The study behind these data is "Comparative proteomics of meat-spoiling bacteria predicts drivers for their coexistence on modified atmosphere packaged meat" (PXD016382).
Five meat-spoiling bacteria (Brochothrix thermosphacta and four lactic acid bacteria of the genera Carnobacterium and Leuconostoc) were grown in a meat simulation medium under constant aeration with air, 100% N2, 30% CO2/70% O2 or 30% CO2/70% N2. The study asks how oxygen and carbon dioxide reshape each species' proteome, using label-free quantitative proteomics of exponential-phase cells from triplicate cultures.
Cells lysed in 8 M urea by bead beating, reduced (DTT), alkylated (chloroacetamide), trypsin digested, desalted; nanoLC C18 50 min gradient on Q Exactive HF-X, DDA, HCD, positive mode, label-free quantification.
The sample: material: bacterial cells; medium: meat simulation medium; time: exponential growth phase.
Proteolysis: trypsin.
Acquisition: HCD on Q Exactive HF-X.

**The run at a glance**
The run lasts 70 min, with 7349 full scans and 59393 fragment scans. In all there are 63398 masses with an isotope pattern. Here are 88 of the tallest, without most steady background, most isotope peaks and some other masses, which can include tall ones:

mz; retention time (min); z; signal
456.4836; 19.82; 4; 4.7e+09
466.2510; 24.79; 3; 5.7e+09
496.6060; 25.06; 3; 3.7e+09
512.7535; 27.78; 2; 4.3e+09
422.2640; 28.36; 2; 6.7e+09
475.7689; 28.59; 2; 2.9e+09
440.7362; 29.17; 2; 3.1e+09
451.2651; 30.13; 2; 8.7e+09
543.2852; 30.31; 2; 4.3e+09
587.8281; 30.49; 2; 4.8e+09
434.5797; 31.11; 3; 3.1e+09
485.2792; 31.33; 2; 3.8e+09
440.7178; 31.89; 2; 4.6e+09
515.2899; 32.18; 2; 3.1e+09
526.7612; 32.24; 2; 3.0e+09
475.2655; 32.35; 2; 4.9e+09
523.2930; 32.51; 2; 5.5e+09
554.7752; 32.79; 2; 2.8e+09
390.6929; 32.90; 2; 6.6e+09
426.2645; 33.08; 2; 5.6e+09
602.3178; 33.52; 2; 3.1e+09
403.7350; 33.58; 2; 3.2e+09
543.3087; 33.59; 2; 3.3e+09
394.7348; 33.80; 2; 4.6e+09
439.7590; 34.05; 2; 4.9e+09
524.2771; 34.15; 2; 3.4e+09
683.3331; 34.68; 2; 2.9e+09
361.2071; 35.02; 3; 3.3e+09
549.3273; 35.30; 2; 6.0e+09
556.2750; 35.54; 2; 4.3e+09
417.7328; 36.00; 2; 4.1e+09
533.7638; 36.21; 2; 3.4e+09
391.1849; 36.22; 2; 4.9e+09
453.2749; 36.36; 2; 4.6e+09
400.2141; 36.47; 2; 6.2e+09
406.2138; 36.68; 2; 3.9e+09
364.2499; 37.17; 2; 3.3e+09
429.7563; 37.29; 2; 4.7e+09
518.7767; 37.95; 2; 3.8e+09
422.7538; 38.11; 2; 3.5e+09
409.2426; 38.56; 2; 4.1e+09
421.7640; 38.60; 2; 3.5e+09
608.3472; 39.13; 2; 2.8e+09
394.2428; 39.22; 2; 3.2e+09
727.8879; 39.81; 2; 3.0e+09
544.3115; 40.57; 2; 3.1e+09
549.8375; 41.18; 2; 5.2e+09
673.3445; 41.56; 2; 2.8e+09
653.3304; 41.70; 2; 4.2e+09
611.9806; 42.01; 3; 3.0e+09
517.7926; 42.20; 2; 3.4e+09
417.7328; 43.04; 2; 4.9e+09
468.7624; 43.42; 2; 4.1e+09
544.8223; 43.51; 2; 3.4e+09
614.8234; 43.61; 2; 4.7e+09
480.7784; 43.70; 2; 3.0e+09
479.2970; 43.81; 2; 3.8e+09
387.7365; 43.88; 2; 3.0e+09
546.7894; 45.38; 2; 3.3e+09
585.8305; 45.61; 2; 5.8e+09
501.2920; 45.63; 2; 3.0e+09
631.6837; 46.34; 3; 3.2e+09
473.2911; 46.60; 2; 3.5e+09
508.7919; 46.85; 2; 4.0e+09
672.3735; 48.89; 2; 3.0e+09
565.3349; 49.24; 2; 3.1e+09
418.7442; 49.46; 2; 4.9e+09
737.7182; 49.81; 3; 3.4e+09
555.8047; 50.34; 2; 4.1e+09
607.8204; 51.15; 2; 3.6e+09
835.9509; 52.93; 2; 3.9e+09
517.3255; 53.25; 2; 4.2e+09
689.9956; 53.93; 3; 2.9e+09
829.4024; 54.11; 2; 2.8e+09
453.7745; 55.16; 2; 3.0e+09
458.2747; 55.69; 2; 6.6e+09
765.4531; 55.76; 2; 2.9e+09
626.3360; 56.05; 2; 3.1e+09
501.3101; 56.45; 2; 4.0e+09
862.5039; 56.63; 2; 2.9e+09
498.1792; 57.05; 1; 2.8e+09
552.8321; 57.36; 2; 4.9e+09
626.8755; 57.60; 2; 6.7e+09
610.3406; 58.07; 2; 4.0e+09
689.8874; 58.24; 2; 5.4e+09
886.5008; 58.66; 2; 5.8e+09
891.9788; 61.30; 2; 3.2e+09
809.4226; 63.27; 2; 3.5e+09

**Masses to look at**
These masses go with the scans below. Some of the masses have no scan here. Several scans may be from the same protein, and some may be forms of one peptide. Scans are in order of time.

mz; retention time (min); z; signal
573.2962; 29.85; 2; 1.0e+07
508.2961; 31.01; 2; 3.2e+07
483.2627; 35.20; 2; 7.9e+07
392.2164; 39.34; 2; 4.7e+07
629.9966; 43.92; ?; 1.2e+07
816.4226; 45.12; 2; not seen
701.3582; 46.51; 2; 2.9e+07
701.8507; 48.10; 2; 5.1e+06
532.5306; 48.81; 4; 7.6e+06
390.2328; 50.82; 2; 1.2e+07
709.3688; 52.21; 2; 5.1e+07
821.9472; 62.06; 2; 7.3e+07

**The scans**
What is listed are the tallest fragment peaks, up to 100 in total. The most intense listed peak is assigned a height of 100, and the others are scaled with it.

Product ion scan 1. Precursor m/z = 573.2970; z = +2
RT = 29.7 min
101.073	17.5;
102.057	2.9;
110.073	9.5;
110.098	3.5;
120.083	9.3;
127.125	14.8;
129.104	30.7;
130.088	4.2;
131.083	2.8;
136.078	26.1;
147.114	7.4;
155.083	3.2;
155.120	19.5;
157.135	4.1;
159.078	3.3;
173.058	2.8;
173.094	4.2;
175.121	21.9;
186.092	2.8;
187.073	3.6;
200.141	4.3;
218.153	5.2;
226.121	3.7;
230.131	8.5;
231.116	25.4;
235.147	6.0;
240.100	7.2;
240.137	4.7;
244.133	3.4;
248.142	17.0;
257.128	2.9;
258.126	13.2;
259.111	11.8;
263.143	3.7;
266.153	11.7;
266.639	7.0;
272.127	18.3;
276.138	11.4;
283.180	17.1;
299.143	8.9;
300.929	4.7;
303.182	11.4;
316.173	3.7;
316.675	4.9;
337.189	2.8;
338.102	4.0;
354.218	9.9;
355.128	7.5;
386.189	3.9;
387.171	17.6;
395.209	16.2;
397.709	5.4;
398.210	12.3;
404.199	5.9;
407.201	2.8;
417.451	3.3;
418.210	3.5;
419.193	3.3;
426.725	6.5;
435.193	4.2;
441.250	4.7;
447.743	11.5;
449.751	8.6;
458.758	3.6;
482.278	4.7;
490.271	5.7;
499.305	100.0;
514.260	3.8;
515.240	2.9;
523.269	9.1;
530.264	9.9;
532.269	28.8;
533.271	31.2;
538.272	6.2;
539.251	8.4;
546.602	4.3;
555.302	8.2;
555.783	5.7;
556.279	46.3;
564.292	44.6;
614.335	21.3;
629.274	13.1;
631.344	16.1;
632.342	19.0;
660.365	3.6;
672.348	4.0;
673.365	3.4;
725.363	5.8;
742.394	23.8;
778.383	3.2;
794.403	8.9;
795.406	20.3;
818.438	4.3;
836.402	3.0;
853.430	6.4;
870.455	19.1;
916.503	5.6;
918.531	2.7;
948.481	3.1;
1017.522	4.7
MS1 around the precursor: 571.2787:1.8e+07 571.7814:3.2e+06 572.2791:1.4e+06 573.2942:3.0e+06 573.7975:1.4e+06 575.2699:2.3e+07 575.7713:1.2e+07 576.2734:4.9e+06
Matched peaks:
175.12 → y1 +R
303.18 → y2 +Q
499.31 → y4 +PV
614.34 → y5 +D
742.39 → y6 +Q
870.46 → y7 +Q
1017.52 → y8 +F
276.14 → b2 +QF
404.20 → b3 +Q
482.28 → y4-NH3
725.36 → y6-NH3
853.43 → y7-NH3
426.73 → y7-H2O++
258.13 → b2-H2O
259.11 → b2-NH3
386.19 → b3-H2O
387.17 → b3-NH3
629.27 → b5-H2O
101.07 → a1
248.14 → a2
564.29 → parent-H2O++
120.08 → F immonium
Best match: QFQQDPVQR - 0.99
Protein: Accessory secretory protein Asp4 (C122C_1332, A0ABM9V613)

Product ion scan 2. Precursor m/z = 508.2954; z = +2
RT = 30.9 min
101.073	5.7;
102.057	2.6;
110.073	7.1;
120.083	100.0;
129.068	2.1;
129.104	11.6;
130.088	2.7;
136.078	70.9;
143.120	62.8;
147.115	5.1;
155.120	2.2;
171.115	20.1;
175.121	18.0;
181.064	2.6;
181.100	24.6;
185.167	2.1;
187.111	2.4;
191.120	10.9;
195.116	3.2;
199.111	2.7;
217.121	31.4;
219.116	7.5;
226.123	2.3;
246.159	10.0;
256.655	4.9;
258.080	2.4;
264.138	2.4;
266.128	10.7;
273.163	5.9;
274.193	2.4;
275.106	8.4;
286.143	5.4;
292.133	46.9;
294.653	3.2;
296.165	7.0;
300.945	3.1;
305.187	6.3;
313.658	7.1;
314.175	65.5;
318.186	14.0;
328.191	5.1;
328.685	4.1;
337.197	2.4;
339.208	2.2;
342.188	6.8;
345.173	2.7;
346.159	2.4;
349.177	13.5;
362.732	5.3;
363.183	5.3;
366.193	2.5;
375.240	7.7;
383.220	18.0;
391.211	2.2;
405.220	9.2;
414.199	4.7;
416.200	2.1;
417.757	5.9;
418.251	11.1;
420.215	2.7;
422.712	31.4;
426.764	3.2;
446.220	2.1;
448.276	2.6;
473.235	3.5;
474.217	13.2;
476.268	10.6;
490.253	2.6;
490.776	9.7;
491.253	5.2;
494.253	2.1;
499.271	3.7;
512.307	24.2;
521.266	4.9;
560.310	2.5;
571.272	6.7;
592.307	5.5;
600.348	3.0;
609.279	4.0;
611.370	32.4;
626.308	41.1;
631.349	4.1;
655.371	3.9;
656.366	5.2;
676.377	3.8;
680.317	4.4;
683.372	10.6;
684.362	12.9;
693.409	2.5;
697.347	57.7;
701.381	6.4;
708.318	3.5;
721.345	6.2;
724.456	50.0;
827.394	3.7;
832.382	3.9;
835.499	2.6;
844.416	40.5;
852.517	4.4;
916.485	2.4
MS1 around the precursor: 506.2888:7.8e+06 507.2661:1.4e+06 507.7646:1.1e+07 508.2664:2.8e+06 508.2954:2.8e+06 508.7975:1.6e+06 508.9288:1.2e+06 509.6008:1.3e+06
Matched peaks:
175.12 → y1 +R
274.19 → y2 +V
375.24 → y3 +T
256.66 → y4++ +H
611.37 → y5 +V
724.46 → y6 +I
362.73 → y6++
852.52 → y7 +Q
426.76 → y7++
292.13 → b2 +YQ
405.22 → b3 +I
417.76 → y7-H2O++
418.25 → y7-NH3++
275.11 → b2-NH3
264.14 → a2
101.07 → Q immonium
110.07 → H immonium
136.08 → Y immonium
Best match: YQIVHTVR - 0.99
Protein: bis(5'-nucleosyl)-tetraphosphatase (symmetrical) (yqeK, A0A9Q3XVP4)
Further peaks fit a co-eluting peptide: GLFANEHAR, 2+, precursor 507.76. Ions: b2 171.12, y2 246.16, b3 318.19, y3 383.22, y5 626.31, y6 697.35, y7 844.42

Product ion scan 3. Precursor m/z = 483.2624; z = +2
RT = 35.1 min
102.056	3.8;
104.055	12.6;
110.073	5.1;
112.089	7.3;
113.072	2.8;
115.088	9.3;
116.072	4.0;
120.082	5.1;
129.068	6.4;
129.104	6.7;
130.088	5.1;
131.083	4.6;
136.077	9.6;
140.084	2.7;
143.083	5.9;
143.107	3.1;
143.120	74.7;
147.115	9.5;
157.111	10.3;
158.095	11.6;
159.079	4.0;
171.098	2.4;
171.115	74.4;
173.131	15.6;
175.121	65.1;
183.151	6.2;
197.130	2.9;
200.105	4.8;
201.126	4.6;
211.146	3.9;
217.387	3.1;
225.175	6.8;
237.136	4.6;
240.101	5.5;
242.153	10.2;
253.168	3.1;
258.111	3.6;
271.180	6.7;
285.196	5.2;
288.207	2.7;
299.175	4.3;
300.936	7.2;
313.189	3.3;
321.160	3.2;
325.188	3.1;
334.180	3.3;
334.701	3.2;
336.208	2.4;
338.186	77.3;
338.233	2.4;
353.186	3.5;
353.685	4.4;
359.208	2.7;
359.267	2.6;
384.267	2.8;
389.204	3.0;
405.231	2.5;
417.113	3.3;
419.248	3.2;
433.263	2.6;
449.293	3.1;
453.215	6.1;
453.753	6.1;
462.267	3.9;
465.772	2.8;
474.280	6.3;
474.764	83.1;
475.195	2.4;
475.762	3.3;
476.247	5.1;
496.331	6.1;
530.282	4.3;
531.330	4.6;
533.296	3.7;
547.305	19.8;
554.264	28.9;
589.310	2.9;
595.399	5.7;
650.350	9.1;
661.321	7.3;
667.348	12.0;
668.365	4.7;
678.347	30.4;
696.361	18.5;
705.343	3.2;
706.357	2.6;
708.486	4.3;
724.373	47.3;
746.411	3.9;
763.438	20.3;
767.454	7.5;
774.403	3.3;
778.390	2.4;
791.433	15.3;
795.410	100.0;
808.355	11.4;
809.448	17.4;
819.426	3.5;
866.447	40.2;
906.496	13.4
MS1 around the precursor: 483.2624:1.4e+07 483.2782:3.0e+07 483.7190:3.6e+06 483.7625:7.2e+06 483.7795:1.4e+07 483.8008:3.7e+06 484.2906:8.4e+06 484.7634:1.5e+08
Matched peaks:
175.12 → y1 +R
338.19 → y2 +Y
453.22 → y3 +D
554.26 → y4 +T
667.35 → y5 +L
334.18 → y5++
724.37 → y6 +G
795.41 → y7 +A
866.45 → y8 +A
171.12 → b2 +VA
242.15 → b3 +A
299.18 → b4 +G
157.11 → y1-H2O
158.10 → y1-NH3
321.16 → y2-NH3
706.36 → y6-H2O
353.69 → y6-H2O++
778.39 → y7-NH3
389.20 → y7-H2O++
143.12 → a2
271.18 → a4
115.09 → int. AA-CO
129.07 → int. AG
143.08 → int. AA
200.11 → int. AAG
313.19 → int. AAGL
112.09 → R-NH3 immonium
136.08 → Y immonium
Best match: VAAGLTDYR - 0.99
Protein: bis(5'-nucleosyl)-tetraphosphatase (symmetrical) (yqeK, A0A9Q3XVP4)

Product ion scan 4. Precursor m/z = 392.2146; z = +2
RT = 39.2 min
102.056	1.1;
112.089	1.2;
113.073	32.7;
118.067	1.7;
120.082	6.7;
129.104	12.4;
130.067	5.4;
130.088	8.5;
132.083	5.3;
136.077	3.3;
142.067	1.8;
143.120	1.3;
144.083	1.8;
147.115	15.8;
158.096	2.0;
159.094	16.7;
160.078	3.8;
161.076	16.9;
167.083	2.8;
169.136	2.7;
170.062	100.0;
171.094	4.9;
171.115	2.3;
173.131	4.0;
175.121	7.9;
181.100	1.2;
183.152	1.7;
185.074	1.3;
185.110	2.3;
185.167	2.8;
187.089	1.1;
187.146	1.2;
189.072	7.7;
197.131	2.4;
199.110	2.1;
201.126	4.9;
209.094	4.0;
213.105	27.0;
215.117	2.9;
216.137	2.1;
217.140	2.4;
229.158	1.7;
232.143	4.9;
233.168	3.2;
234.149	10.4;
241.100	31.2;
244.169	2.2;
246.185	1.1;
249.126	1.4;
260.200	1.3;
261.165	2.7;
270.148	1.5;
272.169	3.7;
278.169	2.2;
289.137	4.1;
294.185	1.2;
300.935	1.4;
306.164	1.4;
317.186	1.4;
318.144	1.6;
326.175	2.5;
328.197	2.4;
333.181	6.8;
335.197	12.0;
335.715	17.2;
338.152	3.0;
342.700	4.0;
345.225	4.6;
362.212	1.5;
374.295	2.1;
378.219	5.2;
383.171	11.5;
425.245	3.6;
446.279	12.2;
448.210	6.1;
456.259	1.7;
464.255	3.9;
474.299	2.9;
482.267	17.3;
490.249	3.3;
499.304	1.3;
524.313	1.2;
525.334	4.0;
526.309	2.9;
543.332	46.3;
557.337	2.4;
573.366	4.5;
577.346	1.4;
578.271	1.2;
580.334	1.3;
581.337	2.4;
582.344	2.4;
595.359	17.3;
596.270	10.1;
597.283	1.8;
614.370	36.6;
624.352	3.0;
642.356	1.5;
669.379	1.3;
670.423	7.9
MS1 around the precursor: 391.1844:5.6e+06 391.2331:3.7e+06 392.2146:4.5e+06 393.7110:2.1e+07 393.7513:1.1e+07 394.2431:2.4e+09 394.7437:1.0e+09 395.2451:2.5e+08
Matched peaks:
147.12 → y1 +K
234.15 → y2 +S
335.20 → y3 +T
482.27 → y4 +F
595.36 → y5 +I
189.07 → b2 +GM
129.10 → y1-H2O
130.09 → y1-NH3
216.14 → y2-H2O
317.19 → y3-H2O
464.26 → y4-H2O
577.35 → y5-H2O
161.08 → a2
120.08 → F immonium
Best match: GMIFTSK - 0.90
Protein: ABC-type transport system for multi-copper enzyme maturation, permease component (C122C_1714, A0ABP2BAZ9)

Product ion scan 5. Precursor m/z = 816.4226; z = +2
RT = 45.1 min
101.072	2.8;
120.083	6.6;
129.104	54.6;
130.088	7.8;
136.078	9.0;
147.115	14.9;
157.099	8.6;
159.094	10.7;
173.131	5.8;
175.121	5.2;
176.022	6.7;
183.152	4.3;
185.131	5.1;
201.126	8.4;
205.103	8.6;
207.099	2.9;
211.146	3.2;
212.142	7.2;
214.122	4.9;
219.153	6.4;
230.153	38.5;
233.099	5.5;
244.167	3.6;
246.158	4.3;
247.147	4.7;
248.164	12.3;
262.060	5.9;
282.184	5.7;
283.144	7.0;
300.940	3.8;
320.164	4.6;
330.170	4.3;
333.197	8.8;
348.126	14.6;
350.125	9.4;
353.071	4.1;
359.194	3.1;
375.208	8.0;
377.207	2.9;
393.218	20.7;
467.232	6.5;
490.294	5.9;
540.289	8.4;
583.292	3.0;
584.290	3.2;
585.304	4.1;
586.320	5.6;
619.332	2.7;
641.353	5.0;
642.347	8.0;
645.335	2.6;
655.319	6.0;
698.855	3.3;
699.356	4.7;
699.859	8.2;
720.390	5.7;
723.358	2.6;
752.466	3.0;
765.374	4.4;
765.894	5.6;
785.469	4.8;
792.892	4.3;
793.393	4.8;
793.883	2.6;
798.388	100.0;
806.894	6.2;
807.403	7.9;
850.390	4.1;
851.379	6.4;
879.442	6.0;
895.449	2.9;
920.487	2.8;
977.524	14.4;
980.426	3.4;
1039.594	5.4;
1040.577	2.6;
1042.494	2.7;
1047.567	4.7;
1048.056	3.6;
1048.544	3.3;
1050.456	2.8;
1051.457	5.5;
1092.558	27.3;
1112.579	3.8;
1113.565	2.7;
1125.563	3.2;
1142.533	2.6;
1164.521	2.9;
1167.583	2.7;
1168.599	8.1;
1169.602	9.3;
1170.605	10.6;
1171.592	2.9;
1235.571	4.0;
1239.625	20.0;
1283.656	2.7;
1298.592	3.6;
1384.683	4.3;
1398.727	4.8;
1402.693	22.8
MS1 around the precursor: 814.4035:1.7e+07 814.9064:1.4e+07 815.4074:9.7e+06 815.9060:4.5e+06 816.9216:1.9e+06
Matched peaks:
147.12 → y1 +K
248.16 → y2 +T
377.21 → y3 +E
490.29 → y4 +L
619.33 → y5 +E
720.39 → y6 +T
977.52 → y9 +GSI
1092.56 → y10 +N[+0.9840]
1239.63 → y11 +F
1402.69 → y12 +Y
765.89 → y13++ +K
230.15 → b2 +TK
393.22 → b3 +Y
540.29 → b4 +F
655.32 → b5 +N[+0.9840]
1384.68 → b12
129.10 → y1-H2O
130.09 → y1-NH3
359.19 → y3-H2O
212.14 → b2-H2O
375.21 → b3-H2O
120.08 → F immonium
136.08 → Y immonium
Best match: TKYFN[+0.9840]GSITELETK - 0.99
Protein: bis(5'-nucleosyl)-tetraphosphatase (symmetrical) (yqeK, A0A9Q3XVP4)

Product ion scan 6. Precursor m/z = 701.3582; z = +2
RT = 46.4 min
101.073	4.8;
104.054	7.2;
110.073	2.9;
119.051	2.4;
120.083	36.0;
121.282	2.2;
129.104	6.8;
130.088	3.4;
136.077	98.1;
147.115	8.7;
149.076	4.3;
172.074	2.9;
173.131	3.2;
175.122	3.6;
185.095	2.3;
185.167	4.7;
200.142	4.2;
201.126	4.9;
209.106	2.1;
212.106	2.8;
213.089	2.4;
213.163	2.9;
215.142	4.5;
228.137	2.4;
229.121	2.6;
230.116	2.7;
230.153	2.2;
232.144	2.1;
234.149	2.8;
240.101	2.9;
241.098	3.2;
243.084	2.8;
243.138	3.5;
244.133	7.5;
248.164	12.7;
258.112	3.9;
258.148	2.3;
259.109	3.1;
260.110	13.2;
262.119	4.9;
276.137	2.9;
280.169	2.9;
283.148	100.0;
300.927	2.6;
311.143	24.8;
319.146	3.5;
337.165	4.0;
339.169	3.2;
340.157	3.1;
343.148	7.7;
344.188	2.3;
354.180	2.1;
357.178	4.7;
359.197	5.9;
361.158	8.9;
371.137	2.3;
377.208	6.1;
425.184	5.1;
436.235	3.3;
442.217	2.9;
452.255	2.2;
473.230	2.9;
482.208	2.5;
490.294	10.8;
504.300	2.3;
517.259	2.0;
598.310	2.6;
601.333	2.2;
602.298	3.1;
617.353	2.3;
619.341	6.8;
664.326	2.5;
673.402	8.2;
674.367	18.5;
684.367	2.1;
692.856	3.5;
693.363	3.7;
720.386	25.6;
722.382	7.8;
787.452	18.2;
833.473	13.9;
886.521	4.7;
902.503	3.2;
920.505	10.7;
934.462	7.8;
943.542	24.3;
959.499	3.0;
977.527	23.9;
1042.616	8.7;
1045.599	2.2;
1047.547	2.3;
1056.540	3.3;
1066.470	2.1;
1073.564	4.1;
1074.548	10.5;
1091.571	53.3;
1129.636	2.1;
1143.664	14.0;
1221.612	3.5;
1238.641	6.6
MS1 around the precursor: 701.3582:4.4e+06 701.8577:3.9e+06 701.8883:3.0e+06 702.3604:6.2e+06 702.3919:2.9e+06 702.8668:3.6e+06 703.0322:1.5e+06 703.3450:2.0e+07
Compared with scan 5, this peptide measures about 230.13 Da lighter. Shared peaks include scan 5's y1, y2, y3, y4, y5, y6 and y9. Moved by the same mass: scan 5's b5 to 425.18 (b3 here).
Matched peaks:
147.12 → y1 +K
248.16 → y2 +T
377.21 → y3 +E
490.29 → y4 +L
619.34 → y5 +E
720.39 → y6 +T
833.47 → y7 +I
920.51 → y8 +S
977.53 → y9 +G
1091.57 → y10 +N
1238.64 → y11 +F
311.14 → b2 +YF
425.18 → b3 +N
482.21 → b4 +G
129.10 → y1-H2O
130.09 → y1-NH3
230.15 → y2-H2O
359.20 → y3-H2O
1073.56 → y10-H2O
1074.55 → y10-NH3
1221.61 → y11-NH3
283.15 → a2
172.07 → int. NG
173.13 → int. SI-CO
201.13 → int. SI
215.14 → int. IT
241.10 → int. NGS-H2O
243.14 → int. EL
258.15 → int. GSI
259.11 → int. NGS
262.12 → int. FN
319.15 → int. FNG
344.19 → int. ITE
473.23 → int. TELE
120.08 → F immonium
136.08 → Y immonium
Best match: YFNGSITELETK - 0.99
Protein: bis(5'-nucleosyl)-tetraphosphatase (symmetrical) (yqeK, A0A9Q3XVP4)
Further peaks fit a co-eluting peptide: MQTVGVIGTGNIGR, 2+, precursor 701.88. Ions: y1 175.12, y2 232.14, b2 260.11, b3 361.16, y7 674.37, y8 787.45, y9 886.52, y10 943.54, y11 1042.62, y12 1143.66

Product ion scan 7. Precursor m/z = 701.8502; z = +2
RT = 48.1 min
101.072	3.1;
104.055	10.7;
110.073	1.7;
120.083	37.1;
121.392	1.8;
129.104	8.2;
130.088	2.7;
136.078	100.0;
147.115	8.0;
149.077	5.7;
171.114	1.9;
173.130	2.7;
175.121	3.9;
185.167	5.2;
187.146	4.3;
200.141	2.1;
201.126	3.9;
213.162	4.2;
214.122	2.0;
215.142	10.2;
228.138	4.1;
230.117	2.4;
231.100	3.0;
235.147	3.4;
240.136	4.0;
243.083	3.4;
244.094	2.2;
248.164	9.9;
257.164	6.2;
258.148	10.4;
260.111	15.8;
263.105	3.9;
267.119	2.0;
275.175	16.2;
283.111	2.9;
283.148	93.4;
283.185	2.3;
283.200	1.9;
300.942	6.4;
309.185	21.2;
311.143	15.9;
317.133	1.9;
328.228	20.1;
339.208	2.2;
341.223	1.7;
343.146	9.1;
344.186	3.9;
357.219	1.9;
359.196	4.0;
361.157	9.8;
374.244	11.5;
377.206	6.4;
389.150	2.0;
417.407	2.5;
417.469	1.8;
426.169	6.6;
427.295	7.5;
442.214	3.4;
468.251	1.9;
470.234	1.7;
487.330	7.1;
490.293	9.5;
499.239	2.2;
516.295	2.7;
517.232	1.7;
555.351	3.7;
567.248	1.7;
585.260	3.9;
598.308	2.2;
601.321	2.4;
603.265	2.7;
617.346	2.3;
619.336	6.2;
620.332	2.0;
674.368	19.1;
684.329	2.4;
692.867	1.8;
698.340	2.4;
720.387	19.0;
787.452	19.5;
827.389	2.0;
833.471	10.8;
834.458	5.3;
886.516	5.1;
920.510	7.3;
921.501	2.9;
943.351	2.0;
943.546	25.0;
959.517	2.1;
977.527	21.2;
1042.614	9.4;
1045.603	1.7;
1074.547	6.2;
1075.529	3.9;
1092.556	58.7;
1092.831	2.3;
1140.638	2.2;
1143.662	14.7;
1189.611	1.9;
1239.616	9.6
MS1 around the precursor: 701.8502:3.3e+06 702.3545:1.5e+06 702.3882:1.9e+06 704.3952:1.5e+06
Against scan 6, the neutral mass is about 0.98 Da heavier. Shared peaks include scan 6's y2, y3, y4, y5, y6, y7, y8 and y9. Shifted by that mass: that scan's b3 to 426.17, y10 to 1092.56, y11 to 1239.62.
Matched peaks:
147.12 → y1 +K
248.16 → y2 +T
377.21 → y3 +E
490.29 → y4 +L
619.34 → y5 +E
720.39 → y6 +T
833.47 → y7 +I
920.51 → y8 +S
977.53 → y9 +G
1092.56 → y10 +N[+0.9840]
1239.62 → y11 +F
311.14 → b2 +YF
426.17 → b3 +N[+0.9840]
129.10 → y1-H2O
130.09 → y1-NH3
359.20 → y3-H2O
601.32 → y5-H2O
959.52 → y9-H2O
1074.55 → y10-H2O
1075.53 → y10-NH3
283.15 → a2
173.13 → int. SI-CO
187.15 → int. IT-CO
201.13 → int. SI
215.14 → int. IT
231.10 → int. TE
240.14 → int. GSI-H2O
258.15 → int. GSI
263.11 → int. FN[+0.9840]
344.19 → int. ITE
120.08 → F immonium
136.08 → Y immonium
Best match: YFN[+0.9840]GSITELETK - 0.99
Protein: bis(5'-nucleosyl)-tetraphosphatase (symmetrical) (yqeK, A0A9Q3XVP4)

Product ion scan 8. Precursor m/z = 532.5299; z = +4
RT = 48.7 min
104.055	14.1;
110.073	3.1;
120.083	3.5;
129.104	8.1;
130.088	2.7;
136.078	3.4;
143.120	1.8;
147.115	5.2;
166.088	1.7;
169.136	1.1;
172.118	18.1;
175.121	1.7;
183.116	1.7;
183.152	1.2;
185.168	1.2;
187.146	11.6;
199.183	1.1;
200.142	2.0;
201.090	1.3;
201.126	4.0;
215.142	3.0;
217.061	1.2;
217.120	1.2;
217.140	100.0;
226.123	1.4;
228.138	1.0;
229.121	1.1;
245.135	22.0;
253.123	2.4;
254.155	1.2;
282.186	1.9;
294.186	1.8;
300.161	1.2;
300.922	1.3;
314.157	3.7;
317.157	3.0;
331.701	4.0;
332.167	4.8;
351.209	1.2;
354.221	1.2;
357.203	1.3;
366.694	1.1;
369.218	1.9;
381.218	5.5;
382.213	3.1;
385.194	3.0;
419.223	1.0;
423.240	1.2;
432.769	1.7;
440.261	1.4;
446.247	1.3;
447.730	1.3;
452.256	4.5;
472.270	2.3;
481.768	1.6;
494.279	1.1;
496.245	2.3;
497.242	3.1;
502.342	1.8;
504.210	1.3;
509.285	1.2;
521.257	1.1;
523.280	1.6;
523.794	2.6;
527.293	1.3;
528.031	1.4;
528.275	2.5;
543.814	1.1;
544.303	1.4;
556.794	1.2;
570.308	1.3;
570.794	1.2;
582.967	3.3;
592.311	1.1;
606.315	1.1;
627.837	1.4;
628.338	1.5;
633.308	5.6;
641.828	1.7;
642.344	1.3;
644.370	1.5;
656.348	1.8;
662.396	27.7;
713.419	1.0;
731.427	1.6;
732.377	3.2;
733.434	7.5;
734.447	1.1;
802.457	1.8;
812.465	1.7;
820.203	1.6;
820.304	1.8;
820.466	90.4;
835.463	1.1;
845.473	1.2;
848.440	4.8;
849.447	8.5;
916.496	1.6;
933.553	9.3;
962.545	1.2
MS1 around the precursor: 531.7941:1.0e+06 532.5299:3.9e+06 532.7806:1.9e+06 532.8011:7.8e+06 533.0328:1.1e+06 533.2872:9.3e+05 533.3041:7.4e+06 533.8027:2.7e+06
Matched peaks:
147.12 → y1 +K
381.22 → y3 +YA
496.25 → y4 +D
633.31 → y5 +H
317.16 → y5++
732.38 → y6 +V
366.69 → y6++
916.50 → y8 +AL
472.27 → y13+++
226.12 → b2 +KN[-17.0265]
382.21 → b4 +GV
497.24 → b5 +D
521.26 → b10++
641.83 → b13++ +VAA
582.97 → b17+++
129.10 → y1-H2O
130.09 → y1-NH3
200.14 → y2-H2O
201.13 → y2-NH3
447.73 → b9-H2O++
354.22 → a4
528.03 → parent-H2O++++
528.28 → parent-NH3++++
110.07 → H immonium
136.08 → Y immonium
Best match: KN[-17.0265]GVDTDKAEVAALVHDYAK - 0.35; or none of these - 0.65
Protein: bis(5'-nucleosyl)-tetraphosphatase (symmetrical) (yqeK, A0A9Q3XVP4), if the peptide is right

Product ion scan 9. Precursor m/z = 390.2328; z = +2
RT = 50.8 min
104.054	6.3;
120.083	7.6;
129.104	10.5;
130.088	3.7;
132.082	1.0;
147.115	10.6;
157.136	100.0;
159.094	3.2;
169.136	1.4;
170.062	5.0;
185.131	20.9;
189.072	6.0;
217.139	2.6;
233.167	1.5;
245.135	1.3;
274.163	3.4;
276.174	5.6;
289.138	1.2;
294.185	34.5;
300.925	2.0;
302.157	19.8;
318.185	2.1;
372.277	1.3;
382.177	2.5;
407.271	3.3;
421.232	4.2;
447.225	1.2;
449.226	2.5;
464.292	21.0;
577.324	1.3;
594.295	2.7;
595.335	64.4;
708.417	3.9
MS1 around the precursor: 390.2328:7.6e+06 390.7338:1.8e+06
Matched peaks:
147.12 → y1 +K
294.19 → y2 +F
407.27 → y3 +I
464.29 → y4 +G
595.34 → y5 +M
708.42 → y6 +I
185.13 → b2 +AI
129.10 → y1-H2O
130.09 → y1-NH3
276.17 → y2-H2O
157.14 → a2
189.07 → int. MG
217.14 → int. IM-CO
245.14 → int. IM
302.16 → int. IMG
318.19 → int. GIF
449.23 → int. MGIF
104.05 → M immonium
120.08 → F immonium
Best match: AIMGIFK - 0.99
Protein: ABC-type transport system for multi-copper enzyme maturation, permease component (C122C_1714, A0ABP2BAZ9)

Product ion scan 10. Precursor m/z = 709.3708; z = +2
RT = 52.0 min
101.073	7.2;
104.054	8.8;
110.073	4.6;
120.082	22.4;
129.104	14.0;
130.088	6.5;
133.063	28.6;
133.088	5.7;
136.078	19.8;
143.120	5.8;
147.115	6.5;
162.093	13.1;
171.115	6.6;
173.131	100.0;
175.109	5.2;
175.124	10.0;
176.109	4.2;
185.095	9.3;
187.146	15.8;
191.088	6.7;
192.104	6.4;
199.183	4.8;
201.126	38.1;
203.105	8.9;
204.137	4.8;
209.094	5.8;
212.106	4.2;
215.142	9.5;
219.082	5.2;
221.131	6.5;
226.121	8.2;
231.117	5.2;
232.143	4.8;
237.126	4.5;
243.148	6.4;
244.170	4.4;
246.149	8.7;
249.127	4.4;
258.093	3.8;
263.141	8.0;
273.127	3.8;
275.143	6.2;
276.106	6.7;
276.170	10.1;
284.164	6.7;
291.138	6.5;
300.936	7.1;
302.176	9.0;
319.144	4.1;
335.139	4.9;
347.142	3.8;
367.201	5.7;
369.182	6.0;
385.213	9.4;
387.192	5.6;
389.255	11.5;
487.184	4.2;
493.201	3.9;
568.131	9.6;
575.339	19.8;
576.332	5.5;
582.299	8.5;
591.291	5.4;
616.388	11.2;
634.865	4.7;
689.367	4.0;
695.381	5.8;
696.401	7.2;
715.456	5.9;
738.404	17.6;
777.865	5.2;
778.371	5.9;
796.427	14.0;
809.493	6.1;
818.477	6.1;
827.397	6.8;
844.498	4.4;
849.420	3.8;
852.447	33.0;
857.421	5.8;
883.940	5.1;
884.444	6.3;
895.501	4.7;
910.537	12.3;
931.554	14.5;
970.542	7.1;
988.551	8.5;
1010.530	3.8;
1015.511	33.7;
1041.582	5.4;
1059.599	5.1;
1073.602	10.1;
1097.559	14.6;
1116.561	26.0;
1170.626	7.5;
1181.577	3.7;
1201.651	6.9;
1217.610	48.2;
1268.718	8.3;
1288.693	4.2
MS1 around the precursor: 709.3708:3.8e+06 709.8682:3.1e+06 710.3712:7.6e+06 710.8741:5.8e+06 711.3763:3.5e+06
Matched peaks:
175.12 → y1 +R
276.17 → y2 +T
389.26 → y3 +L
575.34 → y4 +W
738.40 → y5 +Y
852.45 → y6 +N
1015.51 → y7 +Y
1116.56 → y8 +T
1217.61 → y9 +T
201.13 → b2 +SI
302.18 → b3 +T
284.16 → b3-H2O
385.21 → b4-H2O
173.13 → a2
136.08 → Y immonium
Best match: SITTYNYWLTR - 0.99
Protein: bis(5'-nucleosyl)-tetraphosphatase (symmetrical) (yqeK, A0A9Q3XVP4)

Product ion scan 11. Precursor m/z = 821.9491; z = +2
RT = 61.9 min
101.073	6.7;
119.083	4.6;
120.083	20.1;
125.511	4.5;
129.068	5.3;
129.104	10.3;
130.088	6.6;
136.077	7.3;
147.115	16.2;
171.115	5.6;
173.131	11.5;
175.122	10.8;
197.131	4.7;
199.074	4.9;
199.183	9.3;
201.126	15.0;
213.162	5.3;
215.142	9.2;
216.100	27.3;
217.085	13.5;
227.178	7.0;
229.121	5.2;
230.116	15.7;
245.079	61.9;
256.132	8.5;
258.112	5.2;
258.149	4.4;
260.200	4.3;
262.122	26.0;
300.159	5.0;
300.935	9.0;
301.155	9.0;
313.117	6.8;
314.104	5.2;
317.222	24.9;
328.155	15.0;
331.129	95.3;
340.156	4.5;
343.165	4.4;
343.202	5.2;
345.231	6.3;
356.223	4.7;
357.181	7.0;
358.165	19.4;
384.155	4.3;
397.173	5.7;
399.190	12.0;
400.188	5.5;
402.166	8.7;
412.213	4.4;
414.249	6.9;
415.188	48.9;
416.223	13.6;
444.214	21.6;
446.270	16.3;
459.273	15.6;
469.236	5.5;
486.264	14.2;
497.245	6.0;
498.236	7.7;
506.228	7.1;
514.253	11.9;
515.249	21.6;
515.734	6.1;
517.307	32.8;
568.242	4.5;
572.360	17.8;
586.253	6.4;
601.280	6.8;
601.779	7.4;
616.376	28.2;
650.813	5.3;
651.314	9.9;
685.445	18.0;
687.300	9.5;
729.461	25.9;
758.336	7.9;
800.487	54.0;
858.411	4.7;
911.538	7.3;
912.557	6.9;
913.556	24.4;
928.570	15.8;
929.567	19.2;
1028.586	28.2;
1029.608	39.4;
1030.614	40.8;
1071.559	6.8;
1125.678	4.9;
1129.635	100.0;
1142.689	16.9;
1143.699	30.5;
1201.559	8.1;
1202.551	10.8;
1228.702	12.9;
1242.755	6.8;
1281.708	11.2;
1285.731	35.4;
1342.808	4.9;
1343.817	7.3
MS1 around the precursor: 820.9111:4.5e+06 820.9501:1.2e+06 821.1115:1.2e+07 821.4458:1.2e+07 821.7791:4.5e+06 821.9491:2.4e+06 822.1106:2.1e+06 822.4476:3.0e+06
Matched peaks:
175.12 → y1 +R
345.23 → y3 +AV
459.27 → y4 +N
572.36 → y5 +L
685.45 → y6 +I
913.56 → y8 +LD
1028.59 → y9 +D
1129.64 → y10 +T
1228.70 → y11 +V
1285.73 → y12 +G
245.08 → b2 +DE
358.17 → b3 +L
415.19 → b4 +G
514.25 → b5 +V
340.16 → b3-H2O
397.17 → b4-H2O
217.09 → a2
486.26 → a5
258.15 → int. GVT
300.16 → int. ELG
Best match: DELGVTDLDILNAVR - 0.99
Protein: bis(5'-nucleosyl)-tetraphosphatase (symmetrical) (yqeK, A0A9Q3XVP4)
Further peaks fit a co-eluting peptide: TNDIAGDGTTTATVLTQAIVAEGLK, 3+, precursor 820.78. Ions: y1 147.12, b2 216.10, y2 260.20, y3 317.22, b3 331.13, b4 444.21, y4 446.27, b5 515.25, y5 517.31, y6 616.38, b7 687.30, y7 729.46, y10 1029.61, y11 1142.69, y13 1342.81

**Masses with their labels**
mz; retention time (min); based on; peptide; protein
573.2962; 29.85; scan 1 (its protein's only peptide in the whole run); QFQQDPVQR; Accessory secretory protein Asp4 (A0ABM9V613) (rests on one peptide)
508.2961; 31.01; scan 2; YQIVHTVR; yqeK
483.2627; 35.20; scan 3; VAAGLTDYR; yqeK
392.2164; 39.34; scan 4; GMIFTSK; ABC-type transport system for multi-copper enzyme maturation, permease component (A0ABP2BAZ9)
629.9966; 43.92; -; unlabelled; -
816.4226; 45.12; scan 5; TKYFN[+0.9840]GSITELETK; yqeK
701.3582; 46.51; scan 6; YFNGSITELETK; yqeK
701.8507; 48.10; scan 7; YFN[+0.9840]GSITELETK; yqeK
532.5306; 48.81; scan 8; KN[-17.0265]GVDTDKAEVAALVHDYAK (only a guess); yqeK, if the peptide is right
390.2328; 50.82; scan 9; AIMGIFK; ABC-type transport system for multi-copper enzyme maturation, permease component (A0ABP2BAZ9)
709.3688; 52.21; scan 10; SITTYNYWLTR; yqeK
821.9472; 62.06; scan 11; DELGVTDLDILNAVR; yqeK

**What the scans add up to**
- Scans 2, 3, 5, 6, 7, 10 and 11: 6 peptides of bis(5'-nucleosyl)-tetraphosphatase (symmetrical) (yqeK, A0A9Q3XVP4). These scans cover residues 2-24, 99-113, 162-169 and 182-192 of its 193 residues. Scan 8 may belong here too.
- Scans 4 and 9: 2 peptides of ABC-type transport system for multi-copper enzyme maturation, permease component (C122C_1714, A0ABP2BAZ9). These scans cover residues 31-37 and 87-93 of its 255 residues.